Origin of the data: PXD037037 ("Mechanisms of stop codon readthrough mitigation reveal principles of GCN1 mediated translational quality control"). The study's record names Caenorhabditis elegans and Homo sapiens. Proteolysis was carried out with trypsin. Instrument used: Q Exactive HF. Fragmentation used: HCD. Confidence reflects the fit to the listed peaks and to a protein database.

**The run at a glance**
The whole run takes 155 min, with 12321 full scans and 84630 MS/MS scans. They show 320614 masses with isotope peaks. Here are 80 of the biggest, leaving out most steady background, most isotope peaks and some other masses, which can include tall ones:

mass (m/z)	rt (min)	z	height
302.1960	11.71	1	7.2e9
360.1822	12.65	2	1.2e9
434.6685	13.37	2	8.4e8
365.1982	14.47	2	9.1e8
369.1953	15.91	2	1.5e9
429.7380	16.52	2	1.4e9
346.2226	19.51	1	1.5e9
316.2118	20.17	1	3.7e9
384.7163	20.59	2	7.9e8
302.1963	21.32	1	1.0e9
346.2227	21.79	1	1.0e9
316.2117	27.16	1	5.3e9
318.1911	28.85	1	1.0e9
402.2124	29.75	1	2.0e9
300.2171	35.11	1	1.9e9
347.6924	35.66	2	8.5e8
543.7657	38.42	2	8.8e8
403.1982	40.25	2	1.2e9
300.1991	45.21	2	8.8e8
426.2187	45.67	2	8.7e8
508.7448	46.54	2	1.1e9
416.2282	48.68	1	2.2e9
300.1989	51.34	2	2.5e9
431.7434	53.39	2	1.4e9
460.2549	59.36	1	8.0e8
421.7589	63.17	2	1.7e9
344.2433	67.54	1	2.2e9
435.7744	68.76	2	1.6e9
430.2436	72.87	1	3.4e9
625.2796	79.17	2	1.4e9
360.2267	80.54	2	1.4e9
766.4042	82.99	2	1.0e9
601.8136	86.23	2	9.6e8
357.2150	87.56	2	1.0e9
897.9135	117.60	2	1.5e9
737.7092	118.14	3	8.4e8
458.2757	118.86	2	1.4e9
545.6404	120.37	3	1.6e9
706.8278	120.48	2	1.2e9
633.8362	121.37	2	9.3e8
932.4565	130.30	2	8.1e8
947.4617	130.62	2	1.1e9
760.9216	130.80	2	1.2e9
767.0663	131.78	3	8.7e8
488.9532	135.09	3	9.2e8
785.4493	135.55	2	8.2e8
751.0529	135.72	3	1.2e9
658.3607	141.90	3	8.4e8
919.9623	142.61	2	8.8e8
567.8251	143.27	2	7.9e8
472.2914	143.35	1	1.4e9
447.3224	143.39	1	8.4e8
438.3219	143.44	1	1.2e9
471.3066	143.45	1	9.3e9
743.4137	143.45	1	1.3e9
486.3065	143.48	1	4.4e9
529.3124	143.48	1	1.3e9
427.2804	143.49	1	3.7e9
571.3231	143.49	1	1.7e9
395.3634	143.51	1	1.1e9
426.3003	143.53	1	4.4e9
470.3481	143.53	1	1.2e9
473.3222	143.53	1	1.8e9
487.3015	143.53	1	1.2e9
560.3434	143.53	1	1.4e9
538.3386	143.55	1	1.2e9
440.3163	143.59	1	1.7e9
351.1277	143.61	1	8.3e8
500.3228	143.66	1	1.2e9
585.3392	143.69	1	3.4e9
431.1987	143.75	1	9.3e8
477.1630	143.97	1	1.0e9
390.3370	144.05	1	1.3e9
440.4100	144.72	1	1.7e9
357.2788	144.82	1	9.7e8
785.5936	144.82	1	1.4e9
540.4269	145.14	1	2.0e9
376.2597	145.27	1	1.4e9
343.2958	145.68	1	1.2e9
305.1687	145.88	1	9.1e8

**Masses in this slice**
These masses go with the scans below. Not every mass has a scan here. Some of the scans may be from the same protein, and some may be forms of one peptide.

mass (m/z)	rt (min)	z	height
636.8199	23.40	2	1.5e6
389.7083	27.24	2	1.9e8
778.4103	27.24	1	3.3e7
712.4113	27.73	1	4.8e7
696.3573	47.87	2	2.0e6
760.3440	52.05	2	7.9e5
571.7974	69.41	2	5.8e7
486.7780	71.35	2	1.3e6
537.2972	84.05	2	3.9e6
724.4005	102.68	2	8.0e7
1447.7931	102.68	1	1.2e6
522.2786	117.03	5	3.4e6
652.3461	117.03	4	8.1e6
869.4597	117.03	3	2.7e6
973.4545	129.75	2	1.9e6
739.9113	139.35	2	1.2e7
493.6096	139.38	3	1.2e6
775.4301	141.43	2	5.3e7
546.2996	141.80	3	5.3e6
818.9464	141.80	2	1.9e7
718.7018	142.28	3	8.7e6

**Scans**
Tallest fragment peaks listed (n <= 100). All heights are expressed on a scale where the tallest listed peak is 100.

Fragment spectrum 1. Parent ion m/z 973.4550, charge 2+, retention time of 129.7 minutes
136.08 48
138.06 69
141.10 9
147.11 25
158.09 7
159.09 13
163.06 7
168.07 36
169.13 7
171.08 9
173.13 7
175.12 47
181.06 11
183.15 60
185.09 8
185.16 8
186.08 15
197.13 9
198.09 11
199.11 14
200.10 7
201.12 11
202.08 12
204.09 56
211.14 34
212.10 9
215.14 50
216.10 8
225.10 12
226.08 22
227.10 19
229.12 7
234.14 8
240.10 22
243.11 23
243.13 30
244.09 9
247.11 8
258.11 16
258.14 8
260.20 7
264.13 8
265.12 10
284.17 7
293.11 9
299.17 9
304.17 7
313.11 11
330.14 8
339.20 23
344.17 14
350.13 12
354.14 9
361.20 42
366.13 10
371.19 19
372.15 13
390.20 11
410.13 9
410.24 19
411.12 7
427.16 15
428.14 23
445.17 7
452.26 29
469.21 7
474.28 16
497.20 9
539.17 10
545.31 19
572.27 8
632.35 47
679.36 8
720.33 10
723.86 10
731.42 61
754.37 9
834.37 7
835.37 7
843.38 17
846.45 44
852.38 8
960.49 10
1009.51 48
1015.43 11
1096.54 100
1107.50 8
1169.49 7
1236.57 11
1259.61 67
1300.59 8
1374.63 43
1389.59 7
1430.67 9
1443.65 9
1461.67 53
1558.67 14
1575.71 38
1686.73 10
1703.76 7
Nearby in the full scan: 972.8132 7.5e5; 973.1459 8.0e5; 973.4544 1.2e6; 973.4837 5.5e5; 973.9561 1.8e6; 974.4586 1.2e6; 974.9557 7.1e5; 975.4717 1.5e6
Ions assigned: imm Y at 136.08; y1-17 at 158.09; imm W at 159.09; y1 at 175.12; NS internal at 202.08; a2 at 215.14; EQ-18 internal at 240.10; QN internal at 243.11; b2 at 243.13; EQ internal at 258.11; VSA internal at 258.14; QNS internal at 330.14; y2-17 at 344.17; y2 at 361.20; b3 at 371.19; y3 at 474.28; b5 at 572.27; y5 at 632.35; y6 at 731.42; y14-18(2+) at 843.38; y7 at 846.45; y14(2+) at 852.38; y8 at 1009.51; y9 at 1096.54; y10 at 1259.61; y11 at 1374.63; y12-18 at 1443.65; y12 at 1461.67; y13-17 at 1558.67; y13 at 1575.71; y14-17 at 1686.73; y14 at 1703.76
ID: IEQNSDYSYDVSAIWR
How sure: 99%

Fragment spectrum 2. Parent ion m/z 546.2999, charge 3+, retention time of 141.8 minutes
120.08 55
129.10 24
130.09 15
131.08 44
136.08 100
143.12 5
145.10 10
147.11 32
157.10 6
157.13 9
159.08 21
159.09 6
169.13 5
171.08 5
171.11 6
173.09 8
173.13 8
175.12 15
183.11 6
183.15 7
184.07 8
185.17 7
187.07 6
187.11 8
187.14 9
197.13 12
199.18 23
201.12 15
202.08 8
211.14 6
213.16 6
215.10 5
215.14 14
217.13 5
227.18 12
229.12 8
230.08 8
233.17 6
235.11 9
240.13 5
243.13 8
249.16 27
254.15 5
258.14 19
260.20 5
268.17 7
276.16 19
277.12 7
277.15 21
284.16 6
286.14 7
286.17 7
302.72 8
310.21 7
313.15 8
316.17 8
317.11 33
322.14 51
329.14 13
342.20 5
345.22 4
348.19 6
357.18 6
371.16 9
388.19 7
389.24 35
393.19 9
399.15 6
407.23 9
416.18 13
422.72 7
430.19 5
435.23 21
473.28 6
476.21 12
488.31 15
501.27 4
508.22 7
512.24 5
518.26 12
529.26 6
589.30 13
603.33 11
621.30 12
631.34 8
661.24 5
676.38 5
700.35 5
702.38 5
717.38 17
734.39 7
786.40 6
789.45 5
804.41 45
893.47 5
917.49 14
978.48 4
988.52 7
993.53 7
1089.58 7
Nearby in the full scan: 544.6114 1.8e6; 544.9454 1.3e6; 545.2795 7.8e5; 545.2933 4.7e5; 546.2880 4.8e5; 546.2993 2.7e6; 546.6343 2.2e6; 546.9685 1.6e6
Ions assigned: y1-18 at 129.10; y1-17 at 130.09; a2 at 131.08; imm Y at 136.08; TA-28 internal at 145.10; y1 at 147.11; b2 at 159.08; TA internal at 173.09; LS-28 internal at 173.13; LS-18 internal at 183.11; SN-18 internal at 184.07; VL-28 internal at 185.17; DV-28 internal at 187.11; IT-28 internal at 187.14; IT-18 internal at 197.13; LI-28 internal at 199.18; LS internal at 201.12; SN internal at 202.08; VL internal at 213.16; DV internal at 215.10; IT internal at 215.14; LI internal at 227.18; ND internal at 230.08; AY internal at 235.11; LE internal at 243.13; YL-28 internal at 249.16; y2-18 at 258.14; ITA-18 internal at 268.17; y2 at 276.16; YL internal at 277.15; ITA internal at 286.17; SND internal at 317.11; b3 at 322.14; NDV internal at 329.14; VLE internal at 342.20; AYL internal at 348.19; y3 at 389.24; a4 at 407.23; SNDV internal at 416.18; LSND internal at 430.19; b4 at 435.23; y4 at 488.31; y5 at 603.33; b6-18 at 631.34; y6-17 at 700.35; b7-18 at 702.38; y6 at 717.38; y7-18 at 786.40; y7 at 804.41; y8 at 917.49; y9 at 988.52; y10 at 1089.58
ID: SAYLITALSNDVLEK
How sure: 99%

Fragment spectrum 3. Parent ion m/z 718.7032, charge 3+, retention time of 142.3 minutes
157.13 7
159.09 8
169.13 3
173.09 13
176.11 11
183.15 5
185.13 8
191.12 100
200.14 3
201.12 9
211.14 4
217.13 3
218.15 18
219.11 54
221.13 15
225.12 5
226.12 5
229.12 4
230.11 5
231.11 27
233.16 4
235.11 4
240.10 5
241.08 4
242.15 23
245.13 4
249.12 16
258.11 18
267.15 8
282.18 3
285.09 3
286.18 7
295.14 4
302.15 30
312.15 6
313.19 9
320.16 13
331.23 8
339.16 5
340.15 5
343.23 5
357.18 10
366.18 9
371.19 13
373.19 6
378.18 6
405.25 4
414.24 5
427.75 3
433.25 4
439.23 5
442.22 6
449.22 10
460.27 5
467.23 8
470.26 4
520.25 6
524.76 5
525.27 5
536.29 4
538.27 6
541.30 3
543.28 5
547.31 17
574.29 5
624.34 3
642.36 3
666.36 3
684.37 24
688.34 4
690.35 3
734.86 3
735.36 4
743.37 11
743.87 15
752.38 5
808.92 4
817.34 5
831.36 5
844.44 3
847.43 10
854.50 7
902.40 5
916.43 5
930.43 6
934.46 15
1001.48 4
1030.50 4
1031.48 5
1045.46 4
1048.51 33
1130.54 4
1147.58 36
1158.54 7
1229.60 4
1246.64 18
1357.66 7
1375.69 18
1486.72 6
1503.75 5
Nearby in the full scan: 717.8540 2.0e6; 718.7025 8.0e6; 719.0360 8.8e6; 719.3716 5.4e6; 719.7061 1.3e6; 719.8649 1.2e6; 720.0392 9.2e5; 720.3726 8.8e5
Ions assigned: AL-28 internal at 157.13; TA internal at 173.09; AL internal at 185.13; a2 at 191.12; y2-18 at 200.14; y2-17 at 201.12; y2 at 218.15; b2 at 219.11; FT-28 internal at 221.13; EV internal at 229.12; QE-28 internal at 230.11; FT-18 internal at 231.11; QE-18 internal at 240.10; LQ internal at 242.15; FT internal at 249.12; QE internal at 258.11; FF-28 internal at 267.15; TAL internal at 286.18; FF internal at 295.14; FTA-18 internal at 302.15; ALQ internal at 313.19; FTA internal at 320.16; y3 at 331.23; QEV-18 internal at 339.16; QEV internal at 357.18; b3 at 366.18; LQE internal at 371.19; TALQ internal at 414.24; FTAL internal at 433.25; b4-18 at 449.22; y4 at 460.27; b4 at 467.23; LQEV internal at 470.26; b5-18 at 520.25; y9(2+) at 524.76; b5 at 538.27; y5 at 547.31; y10(2+) at 574.29; y6-18 at 666.36; y6 at 684.37; y12(2+) at 688.34; y13-18(2+) at 743.37; y13-17(2+) at 743.87; y13(2+) at 752.38; y14(2+) at 808.92; y15(2+) at 844.44; y7 at 847.43; y8 at 934.46; y9-18 at 1030.50; y9-17 at 1031.48; y9 at 1048.51; y10-17 at 1130.54; y10 at 1147.58; y11 at 1246.64; y12 at 1375.69; y13-17 at 1486.72; y13 at 1503.75
ID: AFFTALQEVVNSYHSEIAK
How sure: 99%

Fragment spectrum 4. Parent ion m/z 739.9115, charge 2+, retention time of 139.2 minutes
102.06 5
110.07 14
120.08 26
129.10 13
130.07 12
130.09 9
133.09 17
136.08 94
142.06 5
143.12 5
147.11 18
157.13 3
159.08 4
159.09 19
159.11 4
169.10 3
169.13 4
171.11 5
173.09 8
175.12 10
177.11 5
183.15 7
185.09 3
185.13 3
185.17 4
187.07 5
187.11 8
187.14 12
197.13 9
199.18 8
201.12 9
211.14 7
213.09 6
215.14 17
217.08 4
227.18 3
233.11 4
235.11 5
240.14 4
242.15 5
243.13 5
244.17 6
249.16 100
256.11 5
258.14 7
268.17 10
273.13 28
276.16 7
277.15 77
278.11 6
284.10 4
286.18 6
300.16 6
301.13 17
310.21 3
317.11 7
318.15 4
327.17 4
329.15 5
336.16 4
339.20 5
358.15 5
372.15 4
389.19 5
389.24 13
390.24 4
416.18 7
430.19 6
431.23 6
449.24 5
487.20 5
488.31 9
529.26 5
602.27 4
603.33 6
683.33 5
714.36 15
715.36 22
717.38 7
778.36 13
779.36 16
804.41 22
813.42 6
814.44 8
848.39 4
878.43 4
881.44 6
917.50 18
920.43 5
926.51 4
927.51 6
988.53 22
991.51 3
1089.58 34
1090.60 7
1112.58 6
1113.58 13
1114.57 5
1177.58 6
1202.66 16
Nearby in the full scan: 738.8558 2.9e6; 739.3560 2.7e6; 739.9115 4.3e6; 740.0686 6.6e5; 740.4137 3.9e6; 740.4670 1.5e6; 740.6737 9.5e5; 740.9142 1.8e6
Against scan 2, the neutral mass is about 158.07 Da lighter. Shared peaks include scan 2's y3, y4, y5, y6, y7, y8, y9 and y10. Moved by the same mass: that scan's b4 to 277.15 (b2 here).
Ions assigned: imm E at 102.06; y1-18 at 129.10; y1-17 at 130.09; imm Y at 136.08; y1 at 147.11; AL-28 internal at 157.13; TA internal at 173.09; AL internal at 185.13; IT-28 internal at 187.14; IT-18 internal at 197.13; LI-28 internal at 199.18; LS internal at 201.12; IT internal at 215.14; LI internal at 227.18; LE internal at 243.13; a2 at 249.16; y2-18 at 258.14; ITA-18 internal at 268.17; y2 at 276.16; b2 at 277.15; ITA internal at 286.18; SND internal at 317.11; NDV internal at 329.15; y3 at 389.24; b3 at 390.24; SNDV internal at 416.18; LSND internal at 430.19; y4 at 488.31; y5 at 603.33; y6 at 717.38; y7 at 804.41; y8 at 917.50; y9 at 988.53; b9 at 991.51; y10 at 1089.58; b10 at 1090.60; y11 at 1202.66
ID: YLITALSNDVLEK
How sure: 99%

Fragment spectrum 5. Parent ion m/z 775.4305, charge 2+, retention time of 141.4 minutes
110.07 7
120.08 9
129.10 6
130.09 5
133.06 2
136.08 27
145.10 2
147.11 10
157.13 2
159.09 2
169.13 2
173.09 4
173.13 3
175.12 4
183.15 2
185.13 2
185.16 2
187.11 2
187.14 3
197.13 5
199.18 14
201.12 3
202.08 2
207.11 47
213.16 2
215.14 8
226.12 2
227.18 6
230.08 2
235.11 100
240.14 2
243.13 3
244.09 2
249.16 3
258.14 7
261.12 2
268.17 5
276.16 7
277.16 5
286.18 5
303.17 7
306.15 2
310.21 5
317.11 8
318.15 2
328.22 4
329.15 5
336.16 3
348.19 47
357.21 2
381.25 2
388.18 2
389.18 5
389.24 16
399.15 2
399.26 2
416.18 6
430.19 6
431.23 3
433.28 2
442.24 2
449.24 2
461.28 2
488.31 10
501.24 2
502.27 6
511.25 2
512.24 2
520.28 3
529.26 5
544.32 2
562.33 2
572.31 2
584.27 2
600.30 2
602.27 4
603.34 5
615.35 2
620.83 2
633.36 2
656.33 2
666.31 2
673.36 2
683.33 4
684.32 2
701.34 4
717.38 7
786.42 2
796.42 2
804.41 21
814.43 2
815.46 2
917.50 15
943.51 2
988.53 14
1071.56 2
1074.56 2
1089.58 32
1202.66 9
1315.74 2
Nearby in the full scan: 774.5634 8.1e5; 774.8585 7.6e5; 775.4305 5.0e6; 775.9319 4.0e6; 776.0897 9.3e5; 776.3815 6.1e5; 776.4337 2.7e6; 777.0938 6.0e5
Against scan 4, the neutral mass is about 71.04 Da heavier. The peaks in common include scan 4's y4, y5, y6, y7, y8, y9, y10 and y11. Shifted by that mass: scan 4's b2 to 348.19 (b3 here), b3 to 461.28 (b4 here).
Ions assigned: y1-18 at 129.10; y1-17 at 130.09; imm Y at 136.08; TA-28 internal at 145.10; y1 at 147.11; AL-28 internal at 157.13; TA internal at 173.09; LS-28 internal at 173.13; AL internal at 185.13; VL-28 internal at 185.16; IT-28 internal at 187.14; IT-18 internal at 197.13; LI-28 internal at 199.18; LS internal at 201.12; SN internal at 202.08; a2 at 207.11; VL internal at 213.16; IT internal at 215.14; LI internal at 227.18; ND internal at 230.08; b2 at 235.11; LE internal at 243.13; YL-28 internal at 249.16; y2-18 at 258.14; ITA-18 internal at 268.17; y2 at 276.16; YL internal at 277.16; ITA internal at 286.18; LIT-18 internal at 310.21; SND internal at 317.11; LIT internal at 328.22; NDV internal at 329.15; b3 at 348.19; y3 at 389.24; LITA internal at 399.26; SNDV internal at 416.18; LSND internal at 430.19; a4 at 433.28; b4 at 461.28; y4 at 488.31; b5-18 at 544.32; b5 at 562.33; y5 at 603.34; b6-18 at 615.35; b6 at 633.36; y6 at 717.38; y7 at 804.41; y8 at 917.50; y9 at 988.53; y10-18 at 1071.56; y10 at 1089.58; y11 at 1202.66; y12 at 1315.74
ID: AYLITALSNDVLEK
How sure: 99%

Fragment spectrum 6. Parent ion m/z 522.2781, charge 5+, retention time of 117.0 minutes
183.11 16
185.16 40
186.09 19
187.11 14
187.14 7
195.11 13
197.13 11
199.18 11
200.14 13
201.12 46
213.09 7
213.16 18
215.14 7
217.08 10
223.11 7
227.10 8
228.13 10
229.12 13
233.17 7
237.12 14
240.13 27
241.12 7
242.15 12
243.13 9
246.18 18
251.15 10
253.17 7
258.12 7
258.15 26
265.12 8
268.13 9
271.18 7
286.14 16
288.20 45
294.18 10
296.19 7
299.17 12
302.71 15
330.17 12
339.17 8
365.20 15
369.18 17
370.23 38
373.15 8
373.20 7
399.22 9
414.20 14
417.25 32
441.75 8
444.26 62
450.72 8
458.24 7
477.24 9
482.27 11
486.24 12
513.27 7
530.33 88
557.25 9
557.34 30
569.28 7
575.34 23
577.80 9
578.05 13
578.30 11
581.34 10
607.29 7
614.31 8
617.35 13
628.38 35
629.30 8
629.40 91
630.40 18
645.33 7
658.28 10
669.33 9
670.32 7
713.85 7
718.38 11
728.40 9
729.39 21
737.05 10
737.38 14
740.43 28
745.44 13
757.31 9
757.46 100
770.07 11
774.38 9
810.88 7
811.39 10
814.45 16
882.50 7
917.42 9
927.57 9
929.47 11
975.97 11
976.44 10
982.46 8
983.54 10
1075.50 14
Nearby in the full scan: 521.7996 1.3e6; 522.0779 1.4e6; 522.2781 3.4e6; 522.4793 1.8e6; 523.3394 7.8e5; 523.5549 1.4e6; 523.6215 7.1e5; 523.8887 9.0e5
Ions assigned: b2 at 186.09; y2 at 246.18; a3 at 271.18; b3 at 299.17; y8(2+) at 441.75; y5 at 575.34; y11(2+) at 617.35; y13(2+) at 718.38; y19(3+) at 737.05; y7 at 745.44; y20(3+) at 770.07; y14-17(2+) at 774.38; y8 at 882.50; y9 at 983.54
ID: NALVLRPDYESDHLTHGISEIVK isolated at M+1
How sure: 90%

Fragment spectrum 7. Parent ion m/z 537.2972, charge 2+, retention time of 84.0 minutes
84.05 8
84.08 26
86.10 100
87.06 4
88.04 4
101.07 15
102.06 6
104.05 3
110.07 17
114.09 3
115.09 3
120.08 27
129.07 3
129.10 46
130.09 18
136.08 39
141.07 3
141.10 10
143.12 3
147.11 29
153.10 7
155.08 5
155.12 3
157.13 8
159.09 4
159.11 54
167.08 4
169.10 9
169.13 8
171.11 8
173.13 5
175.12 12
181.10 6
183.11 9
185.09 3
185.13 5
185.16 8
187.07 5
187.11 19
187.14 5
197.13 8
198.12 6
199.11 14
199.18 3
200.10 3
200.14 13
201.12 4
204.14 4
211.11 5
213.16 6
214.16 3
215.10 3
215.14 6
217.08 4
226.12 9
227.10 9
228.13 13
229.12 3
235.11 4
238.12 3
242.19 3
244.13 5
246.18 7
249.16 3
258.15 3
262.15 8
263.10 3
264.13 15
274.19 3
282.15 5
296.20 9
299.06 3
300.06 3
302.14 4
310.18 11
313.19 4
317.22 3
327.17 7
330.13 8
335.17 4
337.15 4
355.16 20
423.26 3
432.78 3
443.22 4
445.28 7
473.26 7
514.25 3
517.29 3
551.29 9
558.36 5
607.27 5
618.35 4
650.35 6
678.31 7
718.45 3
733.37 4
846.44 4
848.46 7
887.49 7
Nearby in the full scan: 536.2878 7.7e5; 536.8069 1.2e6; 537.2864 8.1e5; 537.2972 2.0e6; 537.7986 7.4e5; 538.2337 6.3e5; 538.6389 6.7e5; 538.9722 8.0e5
Ions assigned: imm K-17 at 84.08; imm L/I at 86.10; imm N at 87.06; imm D at 88.04; y1-18 at 129.10; y1-17 at 130.09; y1 at 147.11; a2 at 200.14; b2-17 at 211.11; b2 at 228.13; y2 at 246.18; DSV internal at 302.14; y6 at 618.35; y7 at 733.37
ID: LNLDADSVVK
How sure: 98%

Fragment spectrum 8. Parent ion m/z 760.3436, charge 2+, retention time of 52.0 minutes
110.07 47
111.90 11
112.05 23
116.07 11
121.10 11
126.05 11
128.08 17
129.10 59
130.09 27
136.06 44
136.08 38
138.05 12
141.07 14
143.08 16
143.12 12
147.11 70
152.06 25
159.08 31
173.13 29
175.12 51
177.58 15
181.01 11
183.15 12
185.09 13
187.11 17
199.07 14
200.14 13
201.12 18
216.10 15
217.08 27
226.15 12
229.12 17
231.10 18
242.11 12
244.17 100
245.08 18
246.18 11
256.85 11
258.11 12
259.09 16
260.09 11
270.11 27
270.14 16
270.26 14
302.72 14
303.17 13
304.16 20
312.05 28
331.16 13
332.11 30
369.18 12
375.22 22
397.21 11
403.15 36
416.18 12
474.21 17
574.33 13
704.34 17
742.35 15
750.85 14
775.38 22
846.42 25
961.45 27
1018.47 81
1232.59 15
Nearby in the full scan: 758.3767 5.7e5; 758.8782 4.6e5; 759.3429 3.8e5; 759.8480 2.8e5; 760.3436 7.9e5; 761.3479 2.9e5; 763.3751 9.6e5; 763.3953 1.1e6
Ions assigned: y1-18 at 129.10; y1-17 at 130.09; b2-18 at 141.07; y1 at 147.11; b2 at 159.08; y2 at 246.18; DAA internal at 258.11; b3-18 at 270.11; SED internal at 332.11; y3 at 375.22; b4 at 403.15; y6 at 704.34; y7 at 775.38; y8 at 846.42; y9 at 961.45; y10 at 1018.47
ID: ASEDVGDAAEAEEVK
How sure: 99%

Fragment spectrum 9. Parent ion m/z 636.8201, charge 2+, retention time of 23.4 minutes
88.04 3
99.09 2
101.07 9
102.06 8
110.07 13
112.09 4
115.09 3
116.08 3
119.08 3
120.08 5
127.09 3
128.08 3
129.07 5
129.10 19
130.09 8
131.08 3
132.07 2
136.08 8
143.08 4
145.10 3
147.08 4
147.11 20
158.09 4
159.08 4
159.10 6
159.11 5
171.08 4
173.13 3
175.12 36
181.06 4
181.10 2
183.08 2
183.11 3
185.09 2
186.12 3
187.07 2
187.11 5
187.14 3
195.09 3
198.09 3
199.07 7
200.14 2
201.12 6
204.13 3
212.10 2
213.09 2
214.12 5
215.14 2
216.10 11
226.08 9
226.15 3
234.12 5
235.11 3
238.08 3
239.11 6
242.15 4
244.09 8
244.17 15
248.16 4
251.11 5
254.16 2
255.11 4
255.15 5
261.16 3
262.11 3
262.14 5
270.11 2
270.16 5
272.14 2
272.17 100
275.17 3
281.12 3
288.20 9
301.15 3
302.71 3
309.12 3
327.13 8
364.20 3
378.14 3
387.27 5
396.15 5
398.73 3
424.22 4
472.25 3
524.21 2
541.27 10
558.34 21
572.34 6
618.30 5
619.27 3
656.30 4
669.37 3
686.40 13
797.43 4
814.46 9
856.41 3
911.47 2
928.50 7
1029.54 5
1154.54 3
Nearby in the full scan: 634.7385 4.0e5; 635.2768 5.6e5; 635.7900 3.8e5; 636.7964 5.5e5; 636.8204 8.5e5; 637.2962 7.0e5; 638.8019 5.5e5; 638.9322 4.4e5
Ions assigned: imm Q at 101.07; a1 at 102.06; imm R-17 at 112.09; y1-17 at 158.09; y1 at 175.12; a2 at 216.10; b2-18 at 226.08; b2 at 244.09; y2 at 288.20; b3-18 at 327.13; y3 at 387.27; y5 at 558.34; y6-17 at 669.37; y6 at 686.40; y7-17 at 797.43; y7 at 814.46; y8-17 at 911.47; y8 at 928.50; y9 at 1029.54
ID: ENTNQQGNVIR
How sure: 99%

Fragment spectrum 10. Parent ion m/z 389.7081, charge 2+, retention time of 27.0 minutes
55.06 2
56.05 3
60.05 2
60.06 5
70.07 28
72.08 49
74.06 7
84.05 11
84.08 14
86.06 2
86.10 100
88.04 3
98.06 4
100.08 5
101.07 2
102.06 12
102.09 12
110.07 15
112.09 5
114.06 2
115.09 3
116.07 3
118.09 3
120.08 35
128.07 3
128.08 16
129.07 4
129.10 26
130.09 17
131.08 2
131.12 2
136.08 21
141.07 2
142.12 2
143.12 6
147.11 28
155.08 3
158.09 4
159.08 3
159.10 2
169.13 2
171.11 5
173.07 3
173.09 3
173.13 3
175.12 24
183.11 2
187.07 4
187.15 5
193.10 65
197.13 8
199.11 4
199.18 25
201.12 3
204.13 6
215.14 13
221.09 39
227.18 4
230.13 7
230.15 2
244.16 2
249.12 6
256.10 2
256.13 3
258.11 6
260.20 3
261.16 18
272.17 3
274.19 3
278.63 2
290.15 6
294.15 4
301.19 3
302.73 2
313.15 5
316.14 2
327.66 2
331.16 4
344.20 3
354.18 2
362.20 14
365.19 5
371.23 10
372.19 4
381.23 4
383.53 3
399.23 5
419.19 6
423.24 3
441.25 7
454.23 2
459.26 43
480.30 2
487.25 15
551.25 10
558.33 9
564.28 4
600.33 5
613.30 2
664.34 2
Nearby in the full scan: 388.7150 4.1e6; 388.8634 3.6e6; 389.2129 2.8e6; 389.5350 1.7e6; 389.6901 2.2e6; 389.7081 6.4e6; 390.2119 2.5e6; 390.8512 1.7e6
Ions assigned: imm P at 70.07; imm V at 72.08; imm T at 74.06; imm K-17 at 84.08; y1-18 at 129.10; y1-17 at 130.09; imm Y at 136.08; y1 at 147.11; y4-17(2+) at 173.09; a2 at 193.10; y2 at 204.13; b2 at 221.09; y5(2+) at 230.13; y3 at 261.16; PTGG internal at 313.15; y4 at 362.20; y5-18 at 441.25; y5 at 459.26; y6 at 558.33
ID: GYVPTGGK
How sure: 99%

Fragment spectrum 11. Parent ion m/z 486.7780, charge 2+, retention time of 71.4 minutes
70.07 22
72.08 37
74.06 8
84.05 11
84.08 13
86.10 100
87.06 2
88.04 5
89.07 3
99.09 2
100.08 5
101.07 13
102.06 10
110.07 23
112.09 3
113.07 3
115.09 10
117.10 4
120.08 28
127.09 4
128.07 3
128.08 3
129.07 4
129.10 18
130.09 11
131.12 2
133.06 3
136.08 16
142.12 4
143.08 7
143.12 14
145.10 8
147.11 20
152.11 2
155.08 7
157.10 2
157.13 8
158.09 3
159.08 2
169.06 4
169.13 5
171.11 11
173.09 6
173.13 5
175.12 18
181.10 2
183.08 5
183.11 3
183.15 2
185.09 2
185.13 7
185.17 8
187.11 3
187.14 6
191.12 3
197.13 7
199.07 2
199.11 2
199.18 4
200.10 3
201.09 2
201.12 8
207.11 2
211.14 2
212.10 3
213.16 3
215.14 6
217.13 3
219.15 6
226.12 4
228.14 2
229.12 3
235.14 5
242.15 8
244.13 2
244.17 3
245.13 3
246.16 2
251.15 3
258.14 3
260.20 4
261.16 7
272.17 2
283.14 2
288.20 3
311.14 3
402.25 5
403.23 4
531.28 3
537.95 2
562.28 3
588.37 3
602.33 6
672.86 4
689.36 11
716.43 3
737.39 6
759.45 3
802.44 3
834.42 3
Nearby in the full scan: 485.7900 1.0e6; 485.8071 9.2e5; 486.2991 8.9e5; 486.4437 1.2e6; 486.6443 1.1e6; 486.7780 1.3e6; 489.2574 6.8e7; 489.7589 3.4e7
Ions assigned: imm V at 72.08; imm E-18 at 84.05; imm L/I at 86.10; imm E at 102.06; imm R-17 at 112.09; a2 at 143.12; y1-17 at 158.09; b2 at 171.11; y1 at 175.12; GVA internal at 228.14; y2 at 246.16; y4 at 402.25; y5 at 531.28; y6 at 602.33; y7 at 689.36; y8 at 802.44
ID: GLLSAEGVAR
How sure: 99%

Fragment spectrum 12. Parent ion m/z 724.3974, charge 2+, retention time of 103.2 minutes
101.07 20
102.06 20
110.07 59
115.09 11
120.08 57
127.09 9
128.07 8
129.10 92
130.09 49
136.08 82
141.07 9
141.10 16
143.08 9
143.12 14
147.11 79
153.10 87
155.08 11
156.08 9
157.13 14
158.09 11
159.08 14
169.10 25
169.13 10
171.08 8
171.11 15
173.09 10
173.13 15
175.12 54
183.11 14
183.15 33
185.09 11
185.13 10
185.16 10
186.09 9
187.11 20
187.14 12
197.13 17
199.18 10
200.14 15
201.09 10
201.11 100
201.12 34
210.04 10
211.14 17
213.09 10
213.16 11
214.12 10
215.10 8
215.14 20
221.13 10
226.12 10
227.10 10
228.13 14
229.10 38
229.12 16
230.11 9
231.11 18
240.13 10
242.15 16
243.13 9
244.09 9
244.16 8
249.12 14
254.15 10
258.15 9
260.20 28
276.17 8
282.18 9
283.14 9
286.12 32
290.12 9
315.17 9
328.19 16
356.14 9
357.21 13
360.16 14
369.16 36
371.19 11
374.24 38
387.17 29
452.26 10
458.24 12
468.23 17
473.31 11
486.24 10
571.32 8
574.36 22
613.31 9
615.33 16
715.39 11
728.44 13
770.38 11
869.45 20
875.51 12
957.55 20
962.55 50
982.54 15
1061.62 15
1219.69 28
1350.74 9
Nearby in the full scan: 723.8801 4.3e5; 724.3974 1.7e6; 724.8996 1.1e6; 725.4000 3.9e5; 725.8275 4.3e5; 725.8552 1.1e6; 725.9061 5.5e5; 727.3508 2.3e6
Ions assigned: y1-18 at 129.10; y1-17 at 130.09; y1 at 147.11; a2 at 201.11; b2 at 229.10; GTV-18 internal at 240.13; GTV internal at 258.15; y2 at 260.20; b3 at 286.12; MGT internal at 290.12; TVN internal at 315.17; y3-17 at 357.21; b4-18 at 369.16; y3 at 374.24; b4 at 387.17; b5-18 at 468.23; y4 at 473.31; b5 at 486.24; y5 at 574.36; p-18(2+) at 715.39; y8 at 875.51; y9 at 962.55; y10 at 1061.62; y12 at 1219.69; y13 at 1350.74
ID: PMGTVSSTITVNIK
How sure: 99%

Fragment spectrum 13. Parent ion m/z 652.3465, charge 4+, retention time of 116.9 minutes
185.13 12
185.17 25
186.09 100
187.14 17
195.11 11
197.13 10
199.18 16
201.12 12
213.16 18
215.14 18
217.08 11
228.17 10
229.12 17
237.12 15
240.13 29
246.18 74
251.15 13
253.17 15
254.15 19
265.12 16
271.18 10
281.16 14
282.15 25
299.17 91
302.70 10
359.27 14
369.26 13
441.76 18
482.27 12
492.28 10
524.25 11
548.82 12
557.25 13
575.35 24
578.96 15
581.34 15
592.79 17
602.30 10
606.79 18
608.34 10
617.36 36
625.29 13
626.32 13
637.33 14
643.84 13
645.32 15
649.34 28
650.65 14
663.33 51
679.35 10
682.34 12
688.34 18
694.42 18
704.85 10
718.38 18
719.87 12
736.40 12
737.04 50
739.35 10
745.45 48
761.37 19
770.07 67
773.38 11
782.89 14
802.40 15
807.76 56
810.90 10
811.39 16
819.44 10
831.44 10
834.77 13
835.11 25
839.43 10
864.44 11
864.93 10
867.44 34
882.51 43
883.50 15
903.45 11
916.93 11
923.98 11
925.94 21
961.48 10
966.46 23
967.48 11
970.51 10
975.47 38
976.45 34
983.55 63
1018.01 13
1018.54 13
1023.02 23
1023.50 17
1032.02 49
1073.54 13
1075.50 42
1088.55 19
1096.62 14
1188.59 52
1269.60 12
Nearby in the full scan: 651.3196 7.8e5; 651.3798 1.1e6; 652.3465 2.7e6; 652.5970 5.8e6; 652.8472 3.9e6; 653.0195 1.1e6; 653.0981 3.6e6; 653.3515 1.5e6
Ions assigned: b2 at 186.09; y2-18 at 228.17; y2 at 246.18; a3 at 271.18; b3-18 at 281.16; b3-17 at 282.15; b3 at 299.17; y3 at 359.27; VLR internal at 369.26; y8(2+) at 441.76; LRPD internal at 482.27; y9(2+) at 492.28; y10(2+) at 548.82; y5 at 575.35; y11-18(2+) at 608.34; y11(2+) at 617.36; y13(2+) at 718.38; y19(3+) at 737.04; y7 at 745.45; y20(3+) at 770.07; y14(2+) at 782.89; y21(3+) at 807.76; y22(3+) at 831.44; y15(2+) at 864.44; y8 at 882.51; y17-18(2+) at 961.48; y9 at 983.55
ID: NALVLRPDYESDHLTHGISEIVK
How sure: 99%

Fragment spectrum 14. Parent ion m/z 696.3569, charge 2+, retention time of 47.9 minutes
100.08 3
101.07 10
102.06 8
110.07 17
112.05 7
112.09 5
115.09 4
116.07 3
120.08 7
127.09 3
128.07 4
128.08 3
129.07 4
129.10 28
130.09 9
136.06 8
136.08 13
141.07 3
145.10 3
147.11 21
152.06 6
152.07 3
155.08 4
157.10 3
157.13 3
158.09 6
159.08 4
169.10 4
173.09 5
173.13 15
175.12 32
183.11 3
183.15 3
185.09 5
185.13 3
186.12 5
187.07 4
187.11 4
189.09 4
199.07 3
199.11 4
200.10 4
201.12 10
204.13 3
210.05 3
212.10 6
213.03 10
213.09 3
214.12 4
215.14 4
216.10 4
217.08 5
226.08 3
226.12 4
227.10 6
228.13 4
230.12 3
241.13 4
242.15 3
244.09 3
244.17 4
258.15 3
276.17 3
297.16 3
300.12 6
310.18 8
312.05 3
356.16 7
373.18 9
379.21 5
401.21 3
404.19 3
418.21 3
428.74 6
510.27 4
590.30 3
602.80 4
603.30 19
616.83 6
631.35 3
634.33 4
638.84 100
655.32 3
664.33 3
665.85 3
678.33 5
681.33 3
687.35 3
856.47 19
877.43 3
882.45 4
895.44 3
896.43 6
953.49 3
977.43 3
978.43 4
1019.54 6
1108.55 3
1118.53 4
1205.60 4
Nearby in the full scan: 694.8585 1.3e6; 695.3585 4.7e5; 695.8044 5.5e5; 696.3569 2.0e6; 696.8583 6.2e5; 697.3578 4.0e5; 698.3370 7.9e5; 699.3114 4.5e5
Ions assigned: imm R-17 at 112.09; imm Y at 136.08; y1-17 at 158.09; y1 at 175.12; a2 at 189.09; b2-18 at 199.07; GAS internal at 216.10; b2 at 217.08; PGA internal at 226.12; b3-17 at 356.16; b3 at 373.18; y9(2+) at 428.74; y10(2+) at 510.27; y6 at 631.35; y12(2+) at 638.84; p-18(2+) at 687.35; y9 at 856.47; y10 at 1019.54; b11 at 1118.53
ID: DTRYPGASGVNVR
How sure: 99%

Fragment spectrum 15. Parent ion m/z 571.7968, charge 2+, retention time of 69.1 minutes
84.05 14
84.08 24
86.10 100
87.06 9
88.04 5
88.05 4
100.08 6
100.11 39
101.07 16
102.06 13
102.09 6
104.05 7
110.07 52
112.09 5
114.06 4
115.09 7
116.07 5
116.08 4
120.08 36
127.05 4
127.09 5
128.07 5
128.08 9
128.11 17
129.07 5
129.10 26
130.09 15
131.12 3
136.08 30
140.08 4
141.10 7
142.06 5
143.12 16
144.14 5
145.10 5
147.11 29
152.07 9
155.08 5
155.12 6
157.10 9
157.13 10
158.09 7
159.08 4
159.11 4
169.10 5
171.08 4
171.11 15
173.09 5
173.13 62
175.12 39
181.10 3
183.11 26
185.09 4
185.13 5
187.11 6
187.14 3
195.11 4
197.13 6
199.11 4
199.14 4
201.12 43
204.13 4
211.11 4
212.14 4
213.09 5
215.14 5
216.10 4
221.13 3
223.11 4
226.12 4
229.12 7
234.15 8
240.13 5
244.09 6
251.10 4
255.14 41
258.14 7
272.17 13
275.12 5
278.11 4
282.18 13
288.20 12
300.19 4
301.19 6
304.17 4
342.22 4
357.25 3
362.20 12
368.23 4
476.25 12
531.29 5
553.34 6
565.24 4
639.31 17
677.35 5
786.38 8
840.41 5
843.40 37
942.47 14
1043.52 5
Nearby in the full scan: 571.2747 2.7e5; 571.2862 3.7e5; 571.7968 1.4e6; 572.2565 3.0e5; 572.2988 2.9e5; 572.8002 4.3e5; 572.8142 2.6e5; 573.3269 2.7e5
Ions assigned: imm K-17 at 84.08; imm N at 87.06; imm F at 120.08; y1-18 at 129.10; y1-17 at 130.09; imm Y at 136.08; y1 at 147.11; a2 at 173.13; b2-18 at 183.11; b2 at 201.12; GAS internal at 216.10; y2 at 234.15; TVG-18 internal at 240.13; TVG internal at 258.14; b3-18 at 282.18; b3 at 300.19; VGF internal at 304.17; y4 at 362.20; y5 at 476.25; y6 at 639.31; y7 at 786.38; y8 at 843.40; y9 at 942.47; y10 at 1043.52
ID: VTVGFYNGASK
How sure: 99%

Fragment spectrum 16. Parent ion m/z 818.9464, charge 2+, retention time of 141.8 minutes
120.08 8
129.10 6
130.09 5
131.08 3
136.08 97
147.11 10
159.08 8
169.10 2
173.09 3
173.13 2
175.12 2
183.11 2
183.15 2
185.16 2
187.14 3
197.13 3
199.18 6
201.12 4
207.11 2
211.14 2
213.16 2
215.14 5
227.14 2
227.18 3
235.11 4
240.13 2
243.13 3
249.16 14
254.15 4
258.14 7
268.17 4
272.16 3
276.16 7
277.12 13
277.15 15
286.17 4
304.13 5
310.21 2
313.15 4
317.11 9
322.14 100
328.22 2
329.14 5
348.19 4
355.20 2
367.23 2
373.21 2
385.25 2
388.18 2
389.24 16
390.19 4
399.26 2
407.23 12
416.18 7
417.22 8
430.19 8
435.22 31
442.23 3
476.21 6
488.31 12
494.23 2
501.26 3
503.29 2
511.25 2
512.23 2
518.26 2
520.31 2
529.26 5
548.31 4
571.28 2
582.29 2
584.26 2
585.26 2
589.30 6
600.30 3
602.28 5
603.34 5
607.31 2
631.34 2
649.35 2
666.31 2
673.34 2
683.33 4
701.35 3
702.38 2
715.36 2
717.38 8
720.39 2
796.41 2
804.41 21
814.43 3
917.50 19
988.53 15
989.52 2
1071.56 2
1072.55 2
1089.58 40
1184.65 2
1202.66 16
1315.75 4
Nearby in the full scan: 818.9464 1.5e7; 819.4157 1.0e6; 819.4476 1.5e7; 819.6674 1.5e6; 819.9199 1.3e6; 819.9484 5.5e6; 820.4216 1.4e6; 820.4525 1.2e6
The same neutral mass as scan 2, at another charge and at about the same time. Recurring here: scan 2's y3, y4, y5, y6, y7, y8, y9 and y10.
Ions assigned: y1-18 at 129.10; y1-17 at 130.09; a2 at 131.08; imm Y at 136.08; y1 at 147.11; b2 at 159.08; TA internal at 173.09; LS-28 internal at 173.13; LS-18 internal at 183.11; VL-28 internal at 185.16; IT-28 internal at 187.14; IT-18 internal at 197.13; LI-28 internal at 199.18; LS internal at 201.12; AY-28 internal at 207.11; VL internal at 213.16; IT internal at 215.14; LI internal at 227.18; AY internal at 235.11; LE internal at 243.13; YL-28 internal at 249.16; ALS-18 internal at 254.15; y2-18 at 258.14; ITA-18 internal at 268.17; ALS internal at 272.16; y2 at 276.16; YL internal at 277.15; ITA internal at 286.17; b3-18 at 304.13; LIT-18 internal at 310.21; SND internal at 317.11; b3 at 322.14; LIT internal at 328.22; NDV internal at 329.14; AYL internal at 348.19; TALS internal at 373.21; y3 at 389.24; LITA internal at 399.26; a4 at 407.23; SNDV internal at 416.18; b4-18 at 417.22; LSND internal at 430.19; b4 at 435.22; NDVL internal at 442.23; y4 at 488.31; b5 at 548.31; y5 at 603.34; b6-18 at 631.34; b6 at 649.35; y6 at 717.38; b7 at 720.39; y7 at 804.41; y8 at 917.50; y9 at 988.53; y10-17 at 1072.55; y10 at 1089.58; y11-18 at 1184.65; y11 at 1202.66; y12 at 1315.75
ID: SAYLITALSNDVLEK
How sure: 99%

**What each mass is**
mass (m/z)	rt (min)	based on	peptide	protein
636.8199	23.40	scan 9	ENTNQQGNVIR	flap-1
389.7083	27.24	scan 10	GYVPTGGK	dod-19
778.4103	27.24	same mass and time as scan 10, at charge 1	GYVPTGGK	dod-19
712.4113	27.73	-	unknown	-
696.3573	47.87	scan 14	DTRYPGASGVNVR	dod-19
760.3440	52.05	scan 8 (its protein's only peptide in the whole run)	ASEDVGDAAEAEEVK	Aminotran_5 domain-containing protein (Q9N4F1) (rests on one peptide)
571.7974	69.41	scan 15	VTVGFYNGASK	dod-19
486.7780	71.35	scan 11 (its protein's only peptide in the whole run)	GLLSAEGVAR	teg-1 (rests on one peptide)
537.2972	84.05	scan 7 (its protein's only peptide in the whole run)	LNLDADSVVK	C17E4.20 (rests on one peptide)
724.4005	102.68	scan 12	PMGTVSSTITVNIK	dod-19
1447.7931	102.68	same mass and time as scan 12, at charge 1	PMGTVSSTITVNIK	dod-19
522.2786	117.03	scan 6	NALVLRPDYESDHLTHGISEIVK isolated at M+1	fecl-1
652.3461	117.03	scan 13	NALVLRPDYESDHLTHGISEIVK	fecl-1
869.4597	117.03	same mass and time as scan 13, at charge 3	NALVLRPDYESDHLTHGISEIVK	fecl-1
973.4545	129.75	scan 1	IEQNSDYSYDVSAIWR	fecl-1
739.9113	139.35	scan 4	YLITALSNDVLEK	dod-19
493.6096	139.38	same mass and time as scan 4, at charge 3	YLITALSNDVLEK	dod-19
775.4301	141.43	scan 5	AYLITALSNDVLEK	dod-19
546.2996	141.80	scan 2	SAYLITALSNDVLEK	dod-19
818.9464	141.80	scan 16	SAYLITALSNDVLEK	dod-19
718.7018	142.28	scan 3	AFFTALQEVVNSYHSEIAK	npp-11

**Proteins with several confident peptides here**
- Scans 1, 6 and 13: 2 peptides of FErroChelatase-Like (fecl-1, G5EBW5). These scans cover residues 190-205 and 324-346 of its 374 residues.
- Scans 2, 4, 5, 10, 12, 14, 15 and 16: 7 peptides of IgGFc_binding domain-containing protein (dod-19, O61874). These scans cover residues 92-106, 256-269 and 271-302 of its 406 residues.